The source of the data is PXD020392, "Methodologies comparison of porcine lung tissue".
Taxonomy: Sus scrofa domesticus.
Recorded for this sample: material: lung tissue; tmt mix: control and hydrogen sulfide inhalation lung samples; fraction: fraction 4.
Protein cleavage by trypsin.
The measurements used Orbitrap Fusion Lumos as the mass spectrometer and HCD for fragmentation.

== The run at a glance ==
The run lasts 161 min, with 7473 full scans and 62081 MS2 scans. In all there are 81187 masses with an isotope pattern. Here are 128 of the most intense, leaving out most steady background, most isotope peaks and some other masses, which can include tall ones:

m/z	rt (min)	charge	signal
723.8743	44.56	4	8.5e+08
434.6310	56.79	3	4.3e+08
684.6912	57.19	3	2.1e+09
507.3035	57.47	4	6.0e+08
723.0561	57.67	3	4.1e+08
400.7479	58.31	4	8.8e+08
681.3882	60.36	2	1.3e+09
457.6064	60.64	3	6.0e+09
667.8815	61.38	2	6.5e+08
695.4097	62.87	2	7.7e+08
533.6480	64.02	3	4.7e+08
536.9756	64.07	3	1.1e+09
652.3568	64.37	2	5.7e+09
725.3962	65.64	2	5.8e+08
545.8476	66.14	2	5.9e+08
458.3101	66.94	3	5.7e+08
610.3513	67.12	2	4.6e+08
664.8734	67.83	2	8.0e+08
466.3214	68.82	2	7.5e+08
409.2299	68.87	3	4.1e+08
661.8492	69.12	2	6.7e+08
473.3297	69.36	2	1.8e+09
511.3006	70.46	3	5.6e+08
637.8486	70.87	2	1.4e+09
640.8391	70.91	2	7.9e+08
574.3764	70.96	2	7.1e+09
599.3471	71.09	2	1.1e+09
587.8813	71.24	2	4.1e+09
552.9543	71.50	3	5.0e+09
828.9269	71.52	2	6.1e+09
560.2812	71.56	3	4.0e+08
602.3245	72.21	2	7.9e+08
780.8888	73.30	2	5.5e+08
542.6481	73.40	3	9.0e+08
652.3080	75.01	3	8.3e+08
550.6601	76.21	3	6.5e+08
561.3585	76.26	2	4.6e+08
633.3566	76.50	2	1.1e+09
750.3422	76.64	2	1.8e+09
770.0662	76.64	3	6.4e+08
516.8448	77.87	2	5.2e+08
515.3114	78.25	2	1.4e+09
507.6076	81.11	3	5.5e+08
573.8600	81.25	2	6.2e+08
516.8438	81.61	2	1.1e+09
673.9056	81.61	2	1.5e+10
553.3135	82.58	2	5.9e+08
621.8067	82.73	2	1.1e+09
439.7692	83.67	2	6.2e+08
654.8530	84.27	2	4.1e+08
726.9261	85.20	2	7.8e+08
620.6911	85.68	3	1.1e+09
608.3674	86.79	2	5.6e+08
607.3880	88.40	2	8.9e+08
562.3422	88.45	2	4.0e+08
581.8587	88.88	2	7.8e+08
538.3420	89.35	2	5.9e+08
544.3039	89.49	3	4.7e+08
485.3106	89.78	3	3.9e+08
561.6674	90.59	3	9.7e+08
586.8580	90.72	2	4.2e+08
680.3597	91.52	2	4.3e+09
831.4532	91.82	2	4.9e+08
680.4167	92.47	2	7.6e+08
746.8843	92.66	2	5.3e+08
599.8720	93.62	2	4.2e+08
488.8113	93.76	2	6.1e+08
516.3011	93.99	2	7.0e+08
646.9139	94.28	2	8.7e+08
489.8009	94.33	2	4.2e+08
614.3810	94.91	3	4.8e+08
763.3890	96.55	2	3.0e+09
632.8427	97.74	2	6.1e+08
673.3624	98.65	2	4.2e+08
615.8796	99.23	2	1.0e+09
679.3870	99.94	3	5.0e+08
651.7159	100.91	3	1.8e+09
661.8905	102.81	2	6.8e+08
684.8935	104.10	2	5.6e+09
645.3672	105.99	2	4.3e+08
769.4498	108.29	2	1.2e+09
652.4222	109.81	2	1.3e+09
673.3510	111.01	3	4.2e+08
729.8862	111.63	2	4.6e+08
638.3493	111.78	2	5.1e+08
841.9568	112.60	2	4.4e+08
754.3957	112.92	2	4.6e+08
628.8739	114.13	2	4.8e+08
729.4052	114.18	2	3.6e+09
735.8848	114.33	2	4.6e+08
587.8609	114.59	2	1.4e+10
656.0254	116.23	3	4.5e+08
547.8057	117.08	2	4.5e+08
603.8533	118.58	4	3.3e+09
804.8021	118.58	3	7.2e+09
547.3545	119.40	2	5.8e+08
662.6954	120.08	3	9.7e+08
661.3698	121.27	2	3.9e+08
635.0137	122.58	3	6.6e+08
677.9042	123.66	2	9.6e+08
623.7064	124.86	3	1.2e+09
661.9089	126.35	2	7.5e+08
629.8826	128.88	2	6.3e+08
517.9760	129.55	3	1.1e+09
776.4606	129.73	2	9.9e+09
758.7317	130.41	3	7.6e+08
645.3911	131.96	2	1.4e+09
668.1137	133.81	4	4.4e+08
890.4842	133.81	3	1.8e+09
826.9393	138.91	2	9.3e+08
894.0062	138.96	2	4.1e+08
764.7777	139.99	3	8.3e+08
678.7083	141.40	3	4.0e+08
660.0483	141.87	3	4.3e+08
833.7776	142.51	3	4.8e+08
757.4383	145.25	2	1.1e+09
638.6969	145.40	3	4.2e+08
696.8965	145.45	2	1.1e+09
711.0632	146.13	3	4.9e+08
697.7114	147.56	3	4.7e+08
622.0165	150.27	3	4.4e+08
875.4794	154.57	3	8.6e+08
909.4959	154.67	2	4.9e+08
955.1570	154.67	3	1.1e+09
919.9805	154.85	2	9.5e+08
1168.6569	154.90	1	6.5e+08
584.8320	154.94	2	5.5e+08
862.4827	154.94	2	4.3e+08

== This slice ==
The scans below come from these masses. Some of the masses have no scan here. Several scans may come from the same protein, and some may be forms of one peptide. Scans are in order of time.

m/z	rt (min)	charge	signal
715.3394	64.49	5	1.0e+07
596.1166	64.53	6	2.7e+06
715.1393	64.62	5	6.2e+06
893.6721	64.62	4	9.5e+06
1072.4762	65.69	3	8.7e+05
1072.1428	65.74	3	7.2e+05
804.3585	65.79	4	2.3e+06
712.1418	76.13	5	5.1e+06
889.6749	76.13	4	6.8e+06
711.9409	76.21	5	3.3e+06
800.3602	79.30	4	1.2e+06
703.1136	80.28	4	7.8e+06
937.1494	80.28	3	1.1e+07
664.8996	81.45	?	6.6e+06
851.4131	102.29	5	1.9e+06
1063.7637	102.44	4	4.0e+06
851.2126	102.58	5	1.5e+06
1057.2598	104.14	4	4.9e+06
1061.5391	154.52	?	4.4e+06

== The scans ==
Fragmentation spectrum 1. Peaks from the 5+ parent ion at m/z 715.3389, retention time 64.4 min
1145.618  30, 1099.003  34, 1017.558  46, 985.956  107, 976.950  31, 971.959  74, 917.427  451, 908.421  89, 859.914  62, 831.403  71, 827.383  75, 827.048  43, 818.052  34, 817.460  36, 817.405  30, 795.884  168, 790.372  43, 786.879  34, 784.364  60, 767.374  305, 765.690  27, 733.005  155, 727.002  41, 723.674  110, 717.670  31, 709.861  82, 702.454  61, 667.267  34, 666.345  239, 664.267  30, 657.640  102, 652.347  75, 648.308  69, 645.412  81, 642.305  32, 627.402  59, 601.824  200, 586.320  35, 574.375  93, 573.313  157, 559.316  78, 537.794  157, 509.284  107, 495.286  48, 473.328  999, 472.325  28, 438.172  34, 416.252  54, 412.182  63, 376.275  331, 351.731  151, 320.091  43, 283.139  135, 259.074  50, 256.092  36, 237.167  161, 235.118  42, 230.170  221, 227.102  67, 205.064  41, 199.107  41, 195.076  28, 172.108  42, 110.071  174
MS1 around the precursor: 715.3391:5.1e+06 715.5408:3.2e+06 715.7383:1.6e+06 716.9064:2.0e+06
Proposed peptide: [TMT6plex]-K[TMT6plex]DEGEGAGESDGAGDHPEP[Oxidation]GQEMGDATPK[TMT6plex] with an M+1 precursor
ID confidence: 65%
Other candidates: [TMT6plex]-K[TMT6plex]DEGEGAGESDGAGDHPEPGQEM[Oxidation]GDATPK[TMT6plex] with an M+1 precursor (confidence 30%)
The site of the modification is ambiguous.
Peak assignments (top candidate): 110.071 is immonium H, 199.107 is int(TP), 227.102 is int(PE), 230.170 is tag ion, 235.118 is int(HP), 237.167 is y2^2+, 351.731 is b2^2+, 376.275 is y1, 416.252 is b3^2+, 473.328 is y2, 509.284 is b5^2+, 537.794 is b6^2+, 573.313 is b7^2+, 574.375 is y3, 601.824 is b8^2+, 627.402 is y4-H2O, 645.412 is y4, 657.640 is b16^3+, 666.345 is b9^2+, 702.454 is b2, 709.861 is b10^2+, 733.005 is b18^3+, 767.374 is b11^2+, 786.879 is b12-H2O^2+, 795.884 is b12^2+, 817.460 is y6, 831.403 is b13^2+, 859.914 is b14^2+, 908.421 is b15-H2O^2+, 917.427 is b15^2+, 976.950 is b16-H2O^2+, 985.956 is b16^2+, 1017.558 is b5, 1099.003 is b18^2+, 1145.618 is b7

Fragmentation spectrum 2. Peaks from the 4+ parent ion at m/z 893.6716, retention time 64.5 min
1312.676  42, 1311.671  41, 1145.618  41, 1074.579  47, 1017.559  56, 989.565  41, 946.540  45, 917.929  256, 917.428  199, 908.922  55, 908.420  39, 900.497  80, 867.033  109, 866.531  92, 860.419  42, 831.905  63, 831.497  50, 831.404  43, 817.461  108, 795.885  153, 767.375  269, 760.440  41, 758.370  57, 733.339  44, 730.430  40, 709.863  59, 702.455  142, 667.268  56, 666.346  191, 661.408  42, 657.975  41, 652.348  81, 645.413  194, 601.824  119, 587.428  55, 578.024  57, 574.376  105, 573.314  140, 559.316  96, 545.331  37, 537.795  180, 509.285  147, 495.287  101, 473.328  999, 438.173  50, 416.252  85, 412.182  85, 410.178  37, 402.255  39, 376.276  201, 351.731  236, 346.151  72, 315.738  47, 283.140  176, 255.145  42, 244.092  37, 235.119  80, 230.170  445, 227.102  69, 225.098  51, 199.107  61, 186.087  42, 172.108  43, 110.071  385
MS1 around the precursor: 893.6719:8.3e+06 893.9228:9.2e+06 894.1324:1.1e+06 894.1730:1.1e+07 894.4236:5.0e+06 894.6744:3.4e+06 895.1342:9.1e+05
Proposed peptide: [TMT6plex]-K[TMT6plex]DEGEGAGESDGAGDHPEPGQEM[Oxidation]GDATPK[TMT6plex]
ID confidence: 99%
Peak assignments: 110.071 is immonium H, 186.087 is int(GQ), 199.107 is int(TP), 227.102 is int(PE), 230.170 is tag ion, 235.119 is int(HP), 244.092 is int(GEG), 283.140 is int(PGQ), 351.731 is b2^2+, 376.276 is y1, 412.182 is int(EPGQ), 416.252 is b3^2+, 473.328 is y2, 509.285 is b5^2+, 537.795 is b6^2+, 573.314 is b7^2+, 574.376 is y3, 587.428 is b1, 601.824 is b8^2+, 645.413 is y4, 666.346 is b9^2+, 702.455 is b2, 709.863 is b10^2+, 758.370 is b11-H2O^2+, 760.440 is y5, 767.375 is b11^2+, 795.885 is b12^2+, 817.461 is y6, 831.404 is b13^2+, 831.497 is b3, 831.905 is b13^2+ M+1, 900.497 is y7-CH4SO, 908.420 is b15-H2O^2+, 908.922 is b15-NH3^2+, 917.428 is b15^2+, 917.929 is b15^2+ M+1, 989.565 is a5, 1017.559 is b5, 1074.579 is b6, 1145.618 is b7, 1311.671 is y11-CH4SO, 1312.676 is y11-CH4SO M+1

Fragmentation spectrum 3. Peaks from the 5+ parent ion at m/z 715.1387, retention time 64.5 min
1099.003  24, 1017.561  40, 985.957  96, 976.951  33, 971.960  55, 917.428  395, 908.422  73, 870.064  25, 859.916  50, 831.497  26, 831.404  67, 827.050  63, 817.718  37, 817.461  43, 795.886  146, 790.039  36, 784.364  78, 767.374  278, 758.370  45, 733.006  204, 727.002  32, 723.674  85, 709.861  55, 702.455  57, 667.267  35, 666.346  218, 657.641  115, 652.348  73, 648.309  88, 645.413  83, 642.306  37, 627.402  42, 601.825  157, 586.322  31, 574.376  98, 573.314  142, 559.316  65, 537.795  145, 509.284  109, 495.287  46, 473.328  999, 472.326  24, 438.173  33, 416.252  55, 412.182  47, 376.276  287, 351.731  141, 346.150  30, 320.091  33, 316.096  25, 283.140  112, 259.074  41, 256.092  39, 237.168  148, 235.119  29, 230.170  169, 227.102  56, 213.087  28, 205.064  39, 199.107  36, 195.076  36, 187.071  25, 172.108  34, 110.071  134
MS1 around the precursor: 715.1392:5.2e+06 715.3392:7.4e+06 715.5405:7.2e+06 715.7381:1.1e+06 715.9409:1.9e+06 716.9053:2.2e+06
The same neutral mass as scan 2, at another charge and at about the same time. Shared peaks include scan 2's b12^2+, b13^2+, b15^2+, y1, y2, y3, y4 and y6.
Proposed peptide: [TMT6plex]-K[TMT6plex]DEGEGAGESDGAGDHPEPGQEM[Oxidation]GDATPK[TMT6plex]
ID confidence: 99%
Peak assignments: 110.071 is immonium H, 187.071 is int(EG), 199.107 is int(TP), 205.064 is int(M[Oxidation]G), 227.102 is int(PE), 230.170 is tag ion, 235.119 is int(HP), 237.168 is y2^2+, 283.140 is int(PGQ), 320.091 is int(M[Oxidation]GD), 351.731 is b2^2+, 376.276 is y1, 412.182 is int(EPGQ), 416.252 is b3^2+, 473.328 is y2, 509.284 is b5^2+, 537.795 is b6^2+, 573.314 is b7^2+, 574.376 is y3, 601.825 is b8^2+, 627.402 is y4-H2O, 645.413 is y4, 657.641 is b16^3+, 666.346 is b9^2+, 702.455 is b2, 709.861 is b10^2+, 733.006 is b18^3+, 758.370 is b11-H2O^2+, 767.374 is b11^2+, 784.364 is b20^3+, 795.886 is b12^2+, 817.461 is y6, 827.050 is b21^3+, 831.404 is b13^2+, 831.497 is b3, 859.916 is b14^2+, 870.064 is b22^3+, 908.422 is b15-H2O^2+, 917.428 is b15^2+, 976.951 is b16-H2O^2+, 985.957 is b16^2+, 1017.561 is b5, 1099.003 is b18^2+

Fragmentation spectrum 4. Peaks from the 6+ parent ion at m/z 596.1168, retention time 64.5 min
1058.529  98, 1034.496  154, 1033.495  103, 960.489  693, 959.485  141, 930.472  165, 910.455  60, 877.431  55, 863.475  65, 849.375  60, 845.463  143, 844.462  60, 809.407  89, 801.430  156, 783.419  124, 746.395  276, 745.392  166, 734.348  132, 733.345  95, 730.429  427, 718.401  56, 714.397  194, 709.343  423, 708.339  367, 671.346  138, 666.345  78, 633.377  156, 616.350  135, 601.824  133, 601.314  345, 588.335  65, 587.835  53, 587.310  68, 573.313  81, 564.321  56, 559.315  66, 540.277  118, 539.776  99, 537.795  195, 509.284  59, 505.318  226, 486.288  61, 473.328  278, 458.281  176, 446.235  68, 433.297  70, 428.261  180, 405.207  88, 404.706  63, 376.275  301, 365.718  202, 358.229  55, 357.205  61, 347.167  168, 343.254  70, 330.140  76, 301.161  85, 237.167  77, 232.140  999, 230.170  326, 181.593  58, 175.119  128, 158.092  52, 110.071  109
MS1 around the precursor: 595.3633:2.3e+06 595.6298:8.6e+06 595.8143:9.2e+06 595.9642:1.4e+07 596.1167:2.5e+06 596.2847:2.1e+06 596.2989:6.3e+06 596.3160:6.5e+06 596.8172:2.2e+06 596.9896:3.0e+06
Same neutral mass as scan 3, in a different charge state and at about the same time. The peaks in common include scan 3's b5^2+, b6^2+, b7^2+, b8^2+, b9^2+, y1, y2 and y2^2+.
Proposed peptide: [TMT6plex]-K[TMT6plex]DEGEGAGESDGAGDHPEPGQEM[Oxidation]GDATPK[TMT6plex]
ID confidence: 90%
Peak assignments: 110.071 is immonium H, 230.170 is tag ion, 237.167 is y2^2+, 376.275 is y1, 473.328 is y2, 509.284 is b5^2+, 537.795 is b6^2+, 573.313 is b7^2+, 601.824 is b8^2+, 666.345 is b9^2+
Probably mixed in: [TMT6plex]-QQDLSEQPQEK[TMT6plex] (3+), giving 486.288 is b2, 505.318 is y2, 601.314 is b3, 633.377 is y3, 714.397 is b4, 730.429 is y4, 801.430 is b5, 930.472 is b6, 1058.529 is b7

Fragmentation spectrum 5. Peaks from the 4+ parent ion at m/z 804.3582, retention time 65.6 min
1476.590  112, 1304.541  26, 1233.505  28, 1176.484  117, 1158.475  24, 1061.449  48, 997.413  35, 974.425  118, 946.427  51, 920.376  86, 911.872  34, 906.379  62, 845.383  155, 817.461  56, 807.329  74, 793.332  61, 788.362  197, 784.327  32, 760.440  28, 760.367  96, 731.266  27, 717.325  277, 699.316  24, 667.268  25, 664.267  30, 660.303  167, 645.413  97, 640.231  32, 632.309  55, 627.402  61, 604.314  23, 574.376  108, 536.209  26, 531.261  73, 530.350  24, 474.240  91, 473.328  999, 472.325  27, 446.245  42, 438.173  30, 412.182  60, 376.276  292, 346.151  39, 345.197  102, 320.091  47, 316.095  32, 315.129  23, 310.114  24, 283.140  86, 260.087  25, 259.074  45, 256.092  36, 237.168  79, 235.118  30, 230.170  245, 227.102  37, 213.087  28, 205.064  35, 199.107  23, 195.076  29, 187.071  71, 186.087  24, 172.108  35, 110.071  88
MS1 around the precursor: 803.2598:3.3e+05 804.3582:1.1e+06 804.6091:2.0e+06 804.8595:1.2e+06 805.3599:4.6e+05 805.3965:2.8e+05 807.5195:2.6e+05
Compared with scan 3, the neutral mass is about 357.25 Da lighter. Shared peaks include that scan's y1, y2, y2^2+, y3, y4 and y6. Shifted by that mass, divided by the ion's charge: scan 3's b2 to 345.197 (b1 here), b3 to 474.240 (b2 here), b5 to 660.303 (b4 here), b16^2+ to 807.329 (b15^2+ here), b18^2+ to 920.376 (b17^2+ here).
Proposed peptide: [TMT6plex]-DEGEGAGESDGAGDHPEPGQEM[Oxidation]GDATPK[TMT6plex]
ID confidence: 99%
Peak assignments: 110.071 is immonium H, 186.087 is int(GQ), 187.071 is int(EG), 199.107 is int(TP), 205.064 is int(M[Oxidation]G), 227.102 is int(PE), 230.170 is tag ion, 235.118 is int(HP), 237.168 is y2^2+, 260.087 is int(SDG), 283.140 is int(PGQ), 310.114 is int(GDH), 315.129 is int(GQE), 320.091 is int(M[Oxidation]GD), 345.197 is b1, 376.276 is y1, 412.182 is int(EPGQ), 446.245 is a2, 473.328 is y2, 474.240 is b2, 531.261 is b3, 574.376 is y3, 627.402 is y4-H2O, 632.309 is a4, 645.413 is y4, 660.303 is b4, 699.316 is b5-H2O, 717.325 is b5, 760.367 is a6, 760.440 is y5, 788.362 is b6, 807.329 is b15^2+, 817.461 is y6, 845.383 is b7, 920.376 is b17^2+, 946.427 is a8, 974.425 is b8, 997.413 is b19^2+, 1061.449 is b9, 1158.475 is b10-H2O, 1176.484 is b10, 1233.505 is b11, 1304.541 is b12, 1476.590 is b14

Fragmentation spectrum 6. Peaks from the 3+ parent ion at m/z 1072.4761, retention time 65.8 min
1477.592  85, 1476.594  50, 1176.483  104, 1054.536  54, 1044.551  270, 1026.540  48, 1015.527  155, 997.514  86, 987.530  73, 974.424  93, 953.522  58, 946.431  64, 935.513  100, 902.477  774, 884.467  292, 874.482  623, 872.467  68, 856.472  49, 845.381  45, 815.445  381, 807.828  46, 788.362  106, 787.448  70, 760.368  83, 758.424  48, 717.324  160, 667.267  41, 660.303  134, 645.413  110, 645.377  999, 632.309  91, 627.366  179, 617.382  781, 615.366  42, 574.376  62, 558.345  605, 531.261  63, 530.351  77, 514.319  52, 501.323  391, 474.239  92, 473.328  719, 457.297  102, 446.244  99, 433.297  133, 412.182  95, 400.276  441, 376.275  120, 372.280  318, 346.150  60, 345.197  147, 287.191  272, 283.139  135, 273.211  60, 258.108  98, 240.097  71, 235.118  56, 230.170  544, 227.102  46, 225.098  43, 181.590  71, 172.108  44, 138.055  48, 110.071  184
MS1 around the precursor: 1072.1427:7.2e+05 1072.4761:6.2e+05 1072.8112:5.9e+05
Proposed peptide: [TMT6plex]-DEGEGAGESDGAGDHPEP[Oxidation]GQEMGDATPK[TMT6plex] with an M+1 precursor
ID confidence: 60%
Other candidates: [TMT6plex]-DEGEGAGESDGAGDHPEPGQEM[Oxidation]GDATPK[TMT6plex] with an M+1 precursor (confidence 35%)
The site of the modification is ambiguous.
Peak assignments (top candidate): 110.071 is immonium H, 230.170 is tag ion, 345.197 is b1, 376.275 is y1, 446.244 is a2, 473.328 is y2, 474.239 is b2, 531.261 is b3, 574.376 is y3, 632.309 is a4, 645.413 is y4, 660.303 is b4, 717.324 is b5, 760.368 is a6, 788.362 is b6, 845.381 is b7, 946.431 is a8, 974.424 is b8, 1176.483 is b10, 1476.594 is b14, 1477.592 is b14 M+1

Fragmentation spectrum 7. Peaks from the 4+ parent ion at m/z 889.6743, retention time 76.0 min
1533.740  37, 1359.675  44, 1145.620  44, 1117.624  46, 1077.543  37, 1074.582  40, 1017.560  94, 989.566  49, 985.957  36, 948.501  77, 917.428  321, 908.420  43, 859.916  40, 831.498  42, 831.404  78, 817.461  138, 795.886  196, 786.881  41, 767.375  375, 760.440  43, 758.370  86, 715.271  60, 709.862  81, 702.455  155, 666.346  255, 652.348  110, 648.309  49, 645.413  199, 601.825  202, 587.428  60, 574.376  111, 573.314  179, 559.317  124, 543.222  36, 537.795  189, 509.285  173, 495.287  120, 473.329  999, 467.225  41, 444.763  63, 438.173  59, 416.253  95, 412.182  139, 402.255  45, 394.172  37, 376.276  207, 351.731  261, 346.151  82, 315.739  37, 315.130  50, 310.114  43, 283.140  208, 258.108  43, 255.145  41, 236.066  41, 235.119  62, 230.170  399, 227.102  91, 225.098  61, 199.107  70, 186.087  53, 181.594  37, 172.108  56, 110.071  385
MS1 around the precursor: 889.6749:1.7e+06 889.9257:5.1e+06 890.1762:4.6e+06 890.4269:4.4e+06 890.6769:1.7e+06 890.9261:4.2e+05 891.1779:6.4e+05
Against scan 3, the neutral mass is about 15.99 Da lighter. Shared peaks include scan 3's b14^2+, b15^2+, b16^2+, y1, y2, y3, y4 and y6.
Proposed peptide: [TMT6plex]-K[TMT6plex]DEGEGAGESDGAGDHPEPGQEMGDATPK[TMT6plex]
ID confidence: 99%
Peak assignments: 110.071 is immonium H, 186.087 is int(GQ), 199.107 is int(TP), 227.102 is int(PE), 230.170 is tag ion, 235.119 is int(HP), 258.108 is int(QE), 283.140 is int(PGQ), 310.114 is int(GDH), 315.130 is int(GQE), 351.731 is b2^2+, 376.276 is y1, 412.182 is int(EPGQ), 416.253 is b3^2+, 444.763 is b4^2+, 473.329 is y2, 509.285 is b5^2+, 537.795 is b6^2+, 543.222 is int(PGQEM), 573.314 is b7^2+, 574.376 is y3, 587.428 is b1, 601.825 is b8^2+, 645.413 is y4, 666.346 is b9^2+, 702.455 is b2, 709.862 is b10^2+, 758.370 is b11-H2O^2+, 760.440 is y5, 767.375 is b11^2+, 786.881 is b12-H2O^2+, 795.886 is b12^2+, 817.461 is y6, 831.404 is b13^2+, 831.498 is b3, 859.916 is b14^2+, 908.420 is b15-H2O^2+, 917.428 is b15^2+, 948.501 is y7, 985.957 is b16^2+, 989.566 is a5, 1017.560 is b5, 1074.582 is b6, 1077.543 is y8, 1117.624 is a7, 1145.620 is b7, 1359.675 is y11, 1533.740 is b11

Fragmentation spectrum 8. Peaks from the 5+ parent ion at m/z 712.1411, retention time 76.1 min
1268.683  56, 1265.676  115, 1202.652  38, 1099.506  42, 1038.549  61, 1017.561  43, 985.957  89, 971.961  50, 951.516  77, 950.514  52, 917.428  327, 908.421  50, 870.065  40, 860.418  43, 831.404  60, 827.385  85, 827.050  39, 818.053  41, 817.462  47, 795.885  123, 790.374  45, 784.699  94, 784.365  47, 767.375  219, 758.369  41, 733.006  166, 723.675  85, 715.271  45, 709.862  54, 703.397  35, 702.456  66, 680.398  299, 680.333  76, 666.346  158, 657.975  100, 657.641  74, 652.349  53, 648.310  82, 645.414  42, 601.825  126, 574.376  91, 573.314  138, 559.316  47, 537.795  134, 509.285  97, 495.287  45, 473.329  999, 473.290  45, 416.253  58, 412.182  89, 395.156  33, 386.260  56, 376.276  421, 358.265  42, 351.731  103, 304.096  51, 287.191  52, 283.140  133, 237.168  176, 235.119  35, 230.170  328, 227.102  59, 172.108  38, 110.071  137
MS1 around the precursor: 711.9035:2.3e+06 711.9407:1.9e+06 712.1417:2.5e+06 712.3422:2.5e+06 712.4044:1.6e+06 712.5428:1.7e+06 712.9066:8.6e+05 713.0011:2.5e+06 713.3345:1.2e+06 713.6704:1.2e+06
Proposed peptide: [TMT6plex]-K[TMT6plex]DEGEGAGESDGAGDHPEPGQEMGDATPK[TMT6plex] with an M+1 precursor
ID confidence: 99%
Peak assignments: 110.071 is immonium H, 227.102 is int(PE), 230.170 is tag ion, 235.119 is int(HP), 237.168 is y2^2+, 283.140 is int(PGQ), 304.096 is int(MGD), 351.731 is b2^2+, 358.265 is y1-H2O, 376.276 is y1, 412.182 is int(EPGQ), 416.253 is b3^2+, 473.329 is y2, 509.285 is b5^2+, 537.795 is b6^2+, 573.314 is b7^2+, 574.376 is y3, 601.825 is b8^2+, 645.414 is y4, 657.641 is b16^3+, 657.975 is b16^3+ M+1, 666.346 is b9^2+, 702.456 is b2, 709.862 is b10^2+, 733.006 is b18^3+, 758.369 is b11-H2O^2+, 767.375 is b11^2+, 784.365 is b20^3+, 784.699 is b20^3+ M+1, 795.885 is b12^2+, 817.462 is y6, 827.050 is b21^3+, 827.385 is b21^3+ M+1, 831.404 is b13^2+, 870.065 is b22^3+, 908.421 is b15-H2O^2+, 917.428 is b15^2+, 985.957 is b16^2+, 1017.561 is b5, 1202.652 is b8

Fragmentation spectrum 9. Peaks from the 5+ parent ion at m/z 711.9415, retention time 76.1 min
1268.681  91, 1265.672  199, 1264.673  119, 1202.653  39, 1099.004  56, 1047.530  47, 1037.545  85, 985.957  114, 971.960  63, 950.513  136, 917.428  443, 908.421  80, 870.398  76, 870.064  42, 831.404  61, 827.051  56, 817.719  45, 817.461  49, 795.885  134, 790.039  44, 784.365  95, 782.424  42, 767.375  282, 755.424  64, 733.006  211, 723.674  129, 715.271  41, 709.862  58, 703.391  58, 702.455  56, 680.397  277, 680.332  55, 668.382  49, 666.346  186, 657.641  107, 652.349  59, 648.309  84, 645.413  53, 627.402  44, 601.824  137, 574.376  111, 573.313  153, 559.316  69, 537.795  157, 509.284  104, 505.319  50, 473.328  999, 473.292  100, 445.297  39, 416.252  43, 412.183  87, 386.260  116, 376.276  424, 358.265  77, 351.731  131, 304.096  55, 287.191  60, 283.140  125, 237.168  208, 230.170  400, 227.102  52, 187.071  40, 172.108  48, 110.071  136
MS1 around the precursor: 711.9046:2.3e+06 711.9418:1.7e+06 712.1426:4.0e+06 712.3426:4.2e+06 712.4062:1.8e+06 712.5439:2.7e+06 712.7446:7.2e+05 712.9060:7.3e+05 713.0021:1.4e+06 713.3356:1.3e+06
Same neutral mass as scan 7, at another charge and at about the same time. Shared peaks include scan 7's b13^2+, b15^2+, b16^2+, y1, y2, y3, y4 and y6.
Proposed peptide: [TMT6plex]-K[TMT6plex]DEGEGAGESDGAGDHPEPGQEMGDATPK[TMT6plex]
ID confidence: 99%
Peak assignments: 110.071 is immonium H, 187.071 is int(EG), 227.102 is int(PE), 230.170 is tag ion, 237.168 is y2^2+, 283.140 is int(PGQ), 304.096 is int(MGD), 351.731 is b2^2+, 358.265 is y1-H2O, 376.276 is y1, 412.183 is int(EPGQ), 416.252 is b3^2+, 473.328 is y2, 509.284 is b5^2+, 537.795 is b6^2+, 573.313 is b7^2+, 574.376 is y3, 601.824 is b8^2+, 627.402 is y4-H2O, 645.413 is y4, 657.641 is b16^3+, 666.346 is b9^2+, 702.455 is b2, 709.862 is b10^2+, 733.006 is b18^3+, 767.375 is b11^2+, 784.365 is b20^3+, 795.885 is b12^2+, 817.461 is y6, 827.051 is b21^3+, 831.404 is b13^2+, 870.064 is b22^3+, 870.398 is b22^3+ M+1, 908.421 is b15-H2O^2+, 917.428 is b15^2+, 985.957 is b16^2+, 1099.004 is b18^2+
Probably mixed in: [TMT6plex]-GVSPANYEK[TMT6plex] (2+), giving 386.260 is b2, 473.292 is b3, 505.319 is y2, 668.382 is y3, 755.424 is b6, 782.424 is y4, 950.513 is y6, 1037.545 is y7, 1047.530 is b8

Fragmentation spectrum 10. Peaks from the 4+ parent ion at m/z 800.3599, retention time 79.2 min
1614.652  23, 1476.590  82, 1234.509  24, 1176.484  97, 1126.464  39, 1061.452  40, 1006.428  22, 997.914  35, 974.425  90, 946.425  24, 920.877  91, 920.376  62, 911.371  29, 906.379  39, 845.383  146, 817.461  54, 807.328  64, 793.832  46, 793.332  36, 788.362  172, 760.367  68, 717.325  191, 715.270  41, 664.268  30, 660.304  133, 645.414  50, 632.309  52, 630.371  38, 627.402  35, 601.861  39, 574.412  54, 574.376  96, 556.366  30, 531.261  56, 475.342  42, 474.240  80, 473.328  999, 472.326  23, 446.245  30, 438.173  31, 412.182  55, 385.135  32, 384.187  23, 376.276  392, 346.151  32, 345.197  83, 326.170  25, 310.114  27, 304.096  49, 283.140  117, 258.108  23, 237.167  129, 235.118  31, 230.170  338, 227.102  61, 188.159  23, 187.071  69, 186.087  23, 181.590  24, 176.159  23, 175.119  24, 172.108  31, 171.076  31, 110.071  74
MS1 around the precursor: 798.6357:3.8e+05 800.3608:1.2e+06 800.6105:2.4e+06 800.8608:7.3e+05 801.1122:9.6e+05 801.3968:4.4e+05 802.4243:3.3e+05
Compared with scan 5, the neutral mass is about 15.99 Da lighter. Shared peaks include scan 5's b15^2+, b17^2+, y1, y2, y2^2+, y3, y4 and y6.
Proposed peptide: [TMT6plex]-DEGEGAGESDGAGDHPEPGQEMGDATPK[TMT6plex]
ID confidence: 99%
Peak assignments: 110.071 is immonium H, 186.087 is int(GQ), 187.071 is int(EG), 227.102 is int(PE), 230.170 is tag ion, 235.118 is int(HP), 237.167 is y2^2+, 258.108 is int(QE), 283.140 is int(PGQ), 304.096 is int(MGD), 310.114 is int(GDH), 345.197 is b1, 376.276 is y1, 412.182 is int(EPGQ), 446.245 is a2, 473.328 is y2, 474.240 is b2, 531.261 is b3, 556.366 is y3-H2O, 574.376 is y3, 627.402 is y4-H2O, 632.309 is a4, 645.414 is y4, 660.304 is b4, 717.325 is b5, 760.367 is a6, 788.362 is b6, 807.328 is b15^2+, 817.461 is y6, 845.383 is b7, 911.371 is b17-H2O^2+, 920.376 is b17^2+, 920.877 is b17^2+ M+1, 946.425 is a8, 974.425 is b8, 1061.452 is b9, 1176.484 is b10, 1476.590 is b14

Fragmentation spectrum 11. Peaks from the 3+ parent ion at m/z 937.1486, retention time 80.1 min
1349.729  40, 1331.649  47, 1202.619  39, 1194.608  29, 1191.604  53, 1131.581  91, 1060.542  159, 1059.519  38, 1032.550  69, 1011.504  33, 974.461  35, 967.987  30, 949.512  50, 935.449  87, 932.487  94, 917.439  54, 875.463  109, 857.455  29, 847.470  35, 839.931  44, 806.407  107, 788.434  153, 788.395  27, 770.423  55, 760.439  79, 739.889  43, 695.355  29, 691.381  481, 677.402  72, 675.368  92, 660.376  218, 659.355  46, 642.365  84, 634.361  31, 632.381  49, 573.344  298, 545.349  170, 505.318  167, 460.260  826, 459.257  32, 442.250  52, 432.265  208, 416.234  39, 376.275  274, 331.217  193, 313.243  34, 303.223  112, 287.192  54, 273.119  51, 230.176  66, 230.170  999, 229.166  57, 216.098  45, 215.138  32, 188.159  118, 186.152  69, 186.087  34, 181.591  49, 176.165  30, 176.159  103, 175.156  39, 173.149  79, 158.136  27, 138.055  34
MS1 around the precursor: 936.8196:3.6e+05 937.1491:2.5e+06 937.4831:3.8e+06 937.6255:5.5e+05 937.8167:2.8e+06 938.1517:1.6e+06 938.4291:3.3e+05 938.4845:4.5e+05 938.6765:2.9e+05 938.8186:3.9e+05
Proposed peptide: [TMT6plex]-TEISQSGQAAEEGK[TMT6plex]EDGEEK[TMT6plex]
ID confidence: 99%
Peak assignments: 186.087 is int(GQ), 216.098 is int(SQ), 230.170 is tag ion, 273.119 is int(QSG), 303.223 is a1, 331.217 is b1, 376.275 is y1, 432.265 is a2, 442.250 is b2-H2O, 460.260 is b2, 505.318 is y2, 545.349 is a3, 573.344 is b3, 632.381 is a4, 634.361 is y3, 642.365 is b4-H2O, 659.355 is int(GK[TMT6plex]ED), 660.376 is b4, 675.368 is y8^2+, 691.381 is y4, 739.889 is y9^2+, 760.439 is a5, 770.423 is b5-H2O, 788.395 is y5-H2O, 788.434 is b5, 806.407 is y5, 839.931 is y11^2+, 847.470 is a6, 857.455 is b6-H2O, 875.463 is b6, 917.439 is y6-H2O, 932.487 is b7, 935.449 is y6, 967.987 is y14^2+, 1011.504 is y15^2+, 1032.550 is a8, 1060.542 is b8, 1131.581 is b9, 1202.619 is b10, 1349.729 is y8

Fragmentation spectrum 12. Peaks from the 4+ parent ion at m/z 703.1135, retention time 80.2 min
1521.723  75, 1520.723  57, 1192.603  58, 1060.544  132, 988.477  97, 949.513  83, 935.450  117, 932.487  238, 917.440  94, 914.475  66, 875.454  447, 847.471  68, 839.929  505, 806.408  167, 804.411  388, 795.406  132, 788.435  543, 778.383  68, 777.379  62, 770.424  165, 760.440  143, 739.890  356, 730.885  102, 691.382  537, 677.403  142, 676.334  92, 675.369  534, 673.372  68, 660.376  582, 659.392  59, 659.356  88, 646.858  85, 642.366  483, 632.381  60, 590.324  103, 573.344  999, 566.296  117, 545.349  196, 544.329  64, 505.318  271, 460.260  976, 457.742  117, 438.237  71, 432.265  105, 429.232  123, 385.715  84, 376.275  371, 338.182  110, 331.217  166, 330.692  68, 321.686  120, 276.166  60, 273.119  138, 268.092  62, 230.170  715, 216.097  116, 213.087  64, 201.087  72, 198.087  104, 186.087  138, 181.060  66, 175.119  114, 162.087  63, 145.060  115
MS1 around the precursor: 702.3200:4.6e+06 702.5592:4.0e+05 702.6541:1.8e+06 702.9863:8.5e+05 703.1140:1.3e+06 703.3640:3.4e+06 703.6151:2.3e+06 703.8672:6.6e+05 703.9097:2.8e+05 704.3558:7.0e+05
The same neutral mass as scan 11, at another charge and at about the same time. The peaks in common include scan 11's y1, y2, y4, y5, y6, y8^2+, y9^2+ and y11^2+.
Proposed peptide: [TMT6plex]-TEISQSGQAAEEGK[TMT6plex]EDGEEK[TMT6plex]
ID confidence: 99%
Peak assignments: 145.060 is int(SG), 186.087 is int(GQ), 198.087 is int(SQ-H2O), 201.087 is int(AE), 216.097 is int(SQ), 230.170 is tag ion, 273.119 is int(QSG), 331.217 is b1, 376.275 is y1, 432.265 is a2, 460.260 is b2, 505.318 is y2, 544.329 is int(EGK[TMT6plex]), 545.349 is a3, 573.344 is b3, 632.381 is a4, 642.366 is b4-H2O, 646.858 is y7^2+, 659.356 is int(GK[TMT6plex]ED), 660.376 is b4, 673.372 is y4-H2O, 675.369 is y8^2+, 691.382 is y4, 730.885 is y9-H2O^2+, 739.890 is y9^2+, 760.440 is a5, 770.424 is b5-H2O, 788.435 is b5, 795.406 is y10-H2O^2+, 804.411 is y10^2+, 806.408 is y5, 839.929 is y11^2+, 914.475 is b7-H2O, 917.440 is y6-H2O, 932.487 is b7, 935.450 is y6, 1060.544 is b8

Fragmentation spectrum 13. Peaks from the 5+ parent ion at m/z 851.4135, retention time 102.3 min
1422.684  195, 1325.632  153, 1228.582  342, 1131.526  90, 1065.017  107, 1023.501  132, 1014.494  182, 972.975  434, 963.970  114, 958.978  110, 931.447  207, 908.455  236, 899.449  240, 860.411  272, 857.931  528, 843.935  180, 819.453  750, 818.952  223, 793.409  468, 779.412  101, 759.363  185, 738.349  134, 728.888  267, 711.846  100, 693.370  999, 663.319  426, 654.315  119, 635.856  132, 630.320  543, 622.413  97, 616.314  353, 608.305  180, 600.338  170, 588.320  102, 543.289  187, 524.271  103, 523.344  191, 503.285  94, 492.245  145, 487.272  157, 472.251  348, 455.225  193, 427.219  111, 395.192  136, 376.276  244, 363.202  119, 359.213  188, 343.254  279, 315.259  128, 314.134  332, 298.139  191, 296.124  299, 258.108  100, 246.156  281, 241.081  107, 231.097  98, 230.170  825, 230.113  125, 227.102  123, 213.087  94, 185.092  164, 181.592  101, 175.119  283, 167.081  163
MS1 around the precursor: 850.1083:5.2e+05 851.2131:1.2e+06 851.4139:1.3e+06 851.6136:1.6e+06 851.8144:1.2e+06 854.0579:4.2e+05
Proposed peptide: [TMT6plex]-EQEPEK[TMT6plex]ADAEETETTQEPSELPPPAEATESAPEAR with an M+1 precursor
ID confidence: 99%
Peak assignments: 167.081 is int(PS-H2O), 175.119 is y1, 185.092 is int(PS), 213.087 is int(ET-H2O), 227.102 is int(EP), 230.113 is int(TQ), 230.170 is tag ion, 231.097 is int(ET), 246.156 is y2, 258.108 is int(QE), 296.124 is int(EPS-H2O), 298.139 is int(PAE), 314.134 is int(EPS), 359.213 is b1, 363.202 is int(PPPA), 395.192 is int(PPAE), 427.219 is int(PSEL), 455.225 is y4-NH3, 472.251 is y4, 487.272 is b2, 492.245 is int(PPPAE), 524.271 is int(PSELP), 543.289 is y5, 588.320 is a3, 600.338 is b6^2+, 616.314 is b3, 630.320 is y6, 635.856 is b7^2+, 654.315 is y13-H2O^2+, 663.319 is y13^2+, 693.370 is b8^2+, 711.846 is y14^2+, 728.888 is b9^2+, 759.363 is y7, 793.409 is b10^2+, 857.931 is b11^2+, 860.411 is y8, 899.449 is b12-H2O^2+, 908.455 is b12^2+, 931.447 is y9, 963.970 is b13-H2O^2+, 972.975 is b13^2+, 1014.494 is b14-H2O^2+, 1023.501 is b14^2+, 1065.017 is b15-H2O^2+, 1131.526 is y11, 1228.582 is y12, 1325.632 is y13, 1422.684 is y14

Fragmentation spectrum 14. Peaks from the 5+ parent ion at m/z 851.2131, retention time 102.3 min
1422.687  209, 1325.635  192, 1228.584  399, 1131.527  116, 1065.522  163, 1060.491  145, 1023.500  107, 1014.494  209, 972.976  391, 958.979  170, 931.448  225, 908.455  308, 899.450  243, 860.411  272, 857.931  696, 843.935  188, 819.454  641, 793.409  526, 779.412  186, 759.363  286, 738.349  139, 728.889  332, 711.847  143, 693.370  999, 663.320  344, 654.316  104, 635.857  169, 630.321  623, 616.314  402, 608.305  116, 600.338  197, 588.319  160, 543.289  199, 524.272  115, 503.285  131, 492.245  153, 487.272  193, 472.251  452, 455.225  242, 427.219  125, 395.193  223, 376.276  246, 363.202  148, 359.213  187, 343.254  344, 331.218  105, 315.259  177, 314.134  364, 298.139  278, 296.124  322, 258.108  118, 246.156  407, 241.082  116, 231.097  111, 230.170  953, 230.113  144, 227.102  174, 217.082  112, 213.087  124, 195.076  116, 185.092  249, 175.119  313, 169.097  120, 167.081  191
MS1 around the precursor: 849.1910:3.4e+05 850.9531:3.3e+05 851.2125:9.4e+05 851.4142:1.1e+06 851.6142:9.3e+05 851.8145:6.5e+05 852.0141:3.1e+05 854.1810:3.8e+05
Proposed peptide: [TMT6plex]-EQEPEK[TMT6plex]ADAEETETTQEPSELPPPAEATESAPEAR
ID confidence: 99%
Peak assignments: 167.081 is int(PS-H2O), 169.097 is int(PA), 175.119 is y1, 185.092 is int(PS), 213.087 is int(ET-H2O), 217.082 is int(SE), 227.102 is int(EP), 230.113 is int(TQ), 230.170 is tag ion, 231.097 is int(ET), 246.156 is y2, 258.108 is int(QE), 296.124 is int(EPS-H2O), 298.139 is int(PAE), 314.134 is int(EPS), 331.218 is a1, 359.213 is b1, 363.202 is int(PPPA), 395.193 is int(PPAE), 427.219 is int(PSEL), 455.225 is y4-NH3, 472.251 is y4, 487.272 is b2, 492.245 is int(PPPAE), 524.272 is int(PSELP), 543.289 is y5, 588.319 is a3, 600.338 is b6^2+, 616.314 is b3, 630.321 is y6, 635.857 is b7^2+, 654.316 is y13-H2O^2+, 663.320 is y13^2+, 693.370 is b8^2+, 711.847 is y14^2+, 728.889 is b9^2+, 759.363 is y7, 793.409 is b10^2+, 857.931 is b11^2+, 860.411 is y8, 899.450 is b12-H2O^2+, 908.455 is b12^2+, 931.448 is y9, 972.976 is b13^2+, 1014.494 is b14-H2O^2+, 1023.500 is b14^2+, 1060.491 is y10, 1131.527 is y11, 1228.584 is y12, 1325.635 is y13, 1422.687 is y14

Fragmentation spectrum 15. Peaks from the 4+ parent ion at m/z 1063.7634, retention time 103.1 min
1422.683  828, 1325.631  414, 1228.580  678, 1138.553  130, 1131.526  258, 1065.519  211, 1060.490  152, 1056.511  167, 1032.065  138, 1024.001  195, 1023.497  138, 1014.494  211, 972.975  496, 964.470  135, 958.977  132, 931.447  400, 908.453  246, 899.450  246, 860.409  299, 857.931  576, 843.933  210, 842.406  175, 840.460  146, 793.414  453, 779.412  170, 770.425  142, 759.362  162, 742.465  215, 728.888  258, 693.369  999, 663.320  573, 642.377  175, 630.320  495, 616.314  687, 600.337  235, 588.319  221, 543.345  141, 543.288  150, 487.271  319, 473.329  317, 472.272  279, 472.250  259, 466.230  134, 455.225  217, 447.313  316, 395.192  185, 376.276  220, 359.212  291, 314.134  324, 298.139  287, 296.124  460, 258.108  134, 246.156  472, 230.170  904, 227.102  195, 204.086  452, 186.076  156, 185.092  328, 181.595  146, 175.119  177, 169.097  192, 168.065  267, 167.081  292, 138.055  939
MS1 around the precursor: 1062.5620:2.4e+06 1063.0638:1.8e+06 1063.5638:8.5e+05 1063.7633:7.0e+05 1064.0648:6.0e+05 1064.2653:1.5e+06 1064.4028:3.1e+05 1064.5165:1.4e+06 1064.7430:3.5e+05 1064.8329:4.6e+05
The same neutral mass as scan 14, at another charge. Shared peaks include scan 14's y8, y9, y10, y11, y12, y13, y13^2+ and y14.
Proposed peptide: [TMT6plex]-EQEPEK[TMT6plex]ADAEETETTQEPSELPPPAEATESAPEAR
ID confidence: 99%
Peak assignments: 167.081 is int(PS-H2O), 169.097 is int(PA), 175.119 is y1, 185.092 is int(PS), 227.102 is int(EP), 230.170 is tag ion, 246.156 is y2, 258.108 is int(QE), 296.124 is int(EPS-H2O), 298.139 is int(PAE), 314.134 is int(EPS), 359.212 is b1, 395.192 is int(PPAE), 455.225 is y4-NH3, 466.230 is y9^2+, 472.250 is y4, 487.271 is b2, 543.288 is y5, 588.319 is a3, 600.337 is b6^2+, 616.314 is b3, 630.320 is y6, 663.320 is y13^2+, 693.369 is b8^2+, 728.888 is b9^2+, 759.362 is y7, 770.425 is int(PEK[TMT6plex]AD), 793.414 is b10^2+, 842.406 is b5, 857.931 is b11^2+, 860.409 is y8, 899.450 is b12-H2O^2+, 908.453 is b12^2+, 931.447 is y9, 964.470 is b13-NH3^2+, 972.975 is b13^2+, 1014.494 is b14-H2O^2+, 1023.497 is b14^2+, 1024.001 is b14^2+ M+1, 1060.490 is y10, 1131.526 is y11, 1228.580 is y12, 1325.631 is y13, 1422.683 is y14

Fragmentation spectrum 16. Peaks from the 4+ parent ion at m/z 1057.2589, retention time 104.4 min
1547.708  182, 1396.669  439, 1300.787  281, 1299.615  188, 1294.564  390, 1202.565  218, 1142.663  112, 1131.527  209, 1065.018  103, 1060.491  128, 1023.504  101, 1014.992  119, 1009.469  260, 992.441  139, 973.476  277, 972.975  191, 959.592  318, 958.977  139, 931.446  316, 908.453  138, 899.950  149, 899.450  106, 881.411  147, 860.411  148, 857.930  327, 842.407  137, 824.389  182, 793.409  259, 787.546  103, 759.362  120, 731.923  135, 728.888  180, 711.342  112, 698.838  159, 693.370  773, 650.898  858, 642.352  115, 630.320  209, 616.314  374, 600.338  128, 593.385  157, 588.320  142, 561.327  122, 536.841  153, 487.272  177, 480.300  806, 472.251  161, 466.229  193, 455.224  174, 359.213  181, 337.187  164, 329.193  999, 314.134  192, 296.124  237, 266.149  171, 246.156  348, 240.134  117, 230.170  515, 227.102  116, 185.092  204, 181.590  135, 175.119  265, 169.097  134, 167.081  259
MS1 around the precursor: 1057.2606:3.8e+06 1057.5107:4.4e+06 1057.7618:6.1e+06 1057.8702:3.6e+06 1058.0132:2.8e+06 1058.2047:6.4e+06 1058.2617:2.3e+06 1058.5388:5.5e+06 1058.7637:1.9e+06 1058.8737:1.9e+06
Proposed peptide: [TMT6plex]-EQEPEK[TMT6plex]ADAEETETTQEPSELPPAAEATESAPEAR
ID confidence: 99%
Peak assignments: 167.081 is int(PS-H2O), 169.097 is int(PA), 175.119 is y1, 185.092 is int(PS), 227.102 is int(EP), 230.170 is tag ion, 240.134 is int(PAA), 246.156 is y2, 266.149 is int(PPA), 296.124 is int(EPS-H2O), 314.134 is int(EPS), 337.187 is int(PPAA), 359.213 is b1, 455.224 is y4-NH3, 466.229 is y9^2+, 472.251 is y4, 487.272 is b2, 588.320 is a3, 600.338 is b6^2+, 616.314 is b3, 630.320 is y6, 693.370 is b8^2+, 698.838 is y14^2+, 728.888 is b9^2+, 759.362 is y7, 793.409 is b10^2+, 842.407 is b5, 857.930 is b11^2+, 860.411 is y8, 899.450 is b12-H2O^2+, 899.950 is b12-H2O^2+ M+1, 908.453 is b12^2+, 931.446 is y9, 972.975 is b13^2+, 973.476 is b13^2+ M+1, 1014.992 is b14-NH3^2+, 1023.504 is b14^2+, 1060.491 is y10, 1065.018 is b15-H2O^2+, 1131.527 is y11, 1202.565 is y12, 1299.615 is y13, 1396.669 is y14

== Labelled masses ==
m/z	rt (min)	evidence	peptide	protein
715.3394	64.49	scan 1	[TMT6plex]-K[TMT6plex]DEGEGAGESDGAGDHPEP[Oxidation]GQEMGDATPK[TMT6plex] with an M+1 precursor (site uncertain)	AKAP12
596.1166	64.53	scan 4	[TMT6plex]-K[TMT6plex]DEGEGAGESDGAGDHPEPGQEM[Oxidation]GDATPK[TMT6plex]	AKAP12
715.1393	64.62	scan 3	[TMT6plex]-K[TMT6plex]DEGEGAGESDGAGDHPEPGQEM[Oxidation]GDATPK[TMT6plex]	AKAP12
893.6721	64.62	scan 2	[TMT6plex]-K[TMT6plex]DEGEGAGESDGAGDHPEPGQEM[Oxidation]GDATPK[TMT6plex]	AKAP12
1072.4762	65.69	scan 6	[TMT6plex]-DEGEGAGESDGAGDHPEP[Oxidation]GQEMGDATPK[TMT6plex] with an M+1 precursor (site uncertain)	AKAP12
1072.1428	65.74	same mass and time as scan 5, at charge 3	[TMT6plex]-DEGEGAGESDGAGDHPEPGQEM[Oxidation]GDATPK[TMT6plex]	AKAP12
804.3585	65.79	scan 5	[TMT6plex]-DEGEGAGESDGAGDHPEPGQEM[Oxidation]GDATPK[TMT6plex]	AKAP12
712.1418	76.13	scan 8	[TMT6plex]-K[TMT6plex]DEGEGAGESDGAGDHPEPGQEMGDATPK[TMT6plex] with an M+1 precursor	AKAP12
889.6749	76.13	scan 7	[TMT6plex]-K[TMT6plex]DEGEGAGESDGAGDHPEPGQEMGDATPK[TMT6plex]	AKAP12
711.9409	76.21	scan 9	[TMT6plex]-K[TMT6plex]DEGEGAGESDGAGDHPEPGQEMGDATPK[TMT6plex]	AKAP12
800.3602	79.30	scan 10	[TMT6plex]-DEGEGAGESDGAGDHPEPGQEMGDATPK[TMT6plex]	AKAP12
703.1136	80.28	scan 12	[TMT6plex]-TEISQSGQAAEEGK[TMT6plex]EDGEEK[TMT6plex]	AKAP12
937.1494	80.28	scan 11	[TMT6plex]-TEISQSGQAAEEGK[TMT6plex]EDGEEK[TMT6plex]	AKAP12
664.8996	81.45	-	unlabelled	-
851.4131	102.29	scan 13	[TMT6plex]-EQEPEK[TMT6plex]ADAEETETTQEPSELPPPAEATESAPEAR with an M+1 precursor	a variant or close relative of AKAP12
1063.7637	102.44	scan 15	[TMT6plex]-EQEPEK[TMT6plex]ADAEETETTQEPSELPPPAEATESAPEAR	a variant or close relative of AKAP12
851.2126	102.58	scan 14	[TMT6plex]-EQEPEK[TMT6plex]ADAEETETTQEPSELPPPAEATESAPEAR	a variant or close relative of AKAP12
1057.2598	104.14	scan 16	[TMT6plex]-EQEPEK[TMT6plex]ADAEETETTQEPSELPPAAEATESAPEAR	AKAP12
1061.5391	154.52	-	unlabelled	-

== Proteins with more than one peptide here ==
- Scans 1, 2, 3, 4, 5, 6, 7, 8, 9, 10, 11, 12, 13, 14, 15 and 16: 5 peptides of A kinase-anchoring proteins AKAP-5 and AKAP-12 calmodulin (CaM)-binding domain-containing protein (AKAP12, A0A8D0S795) or of its close relatives.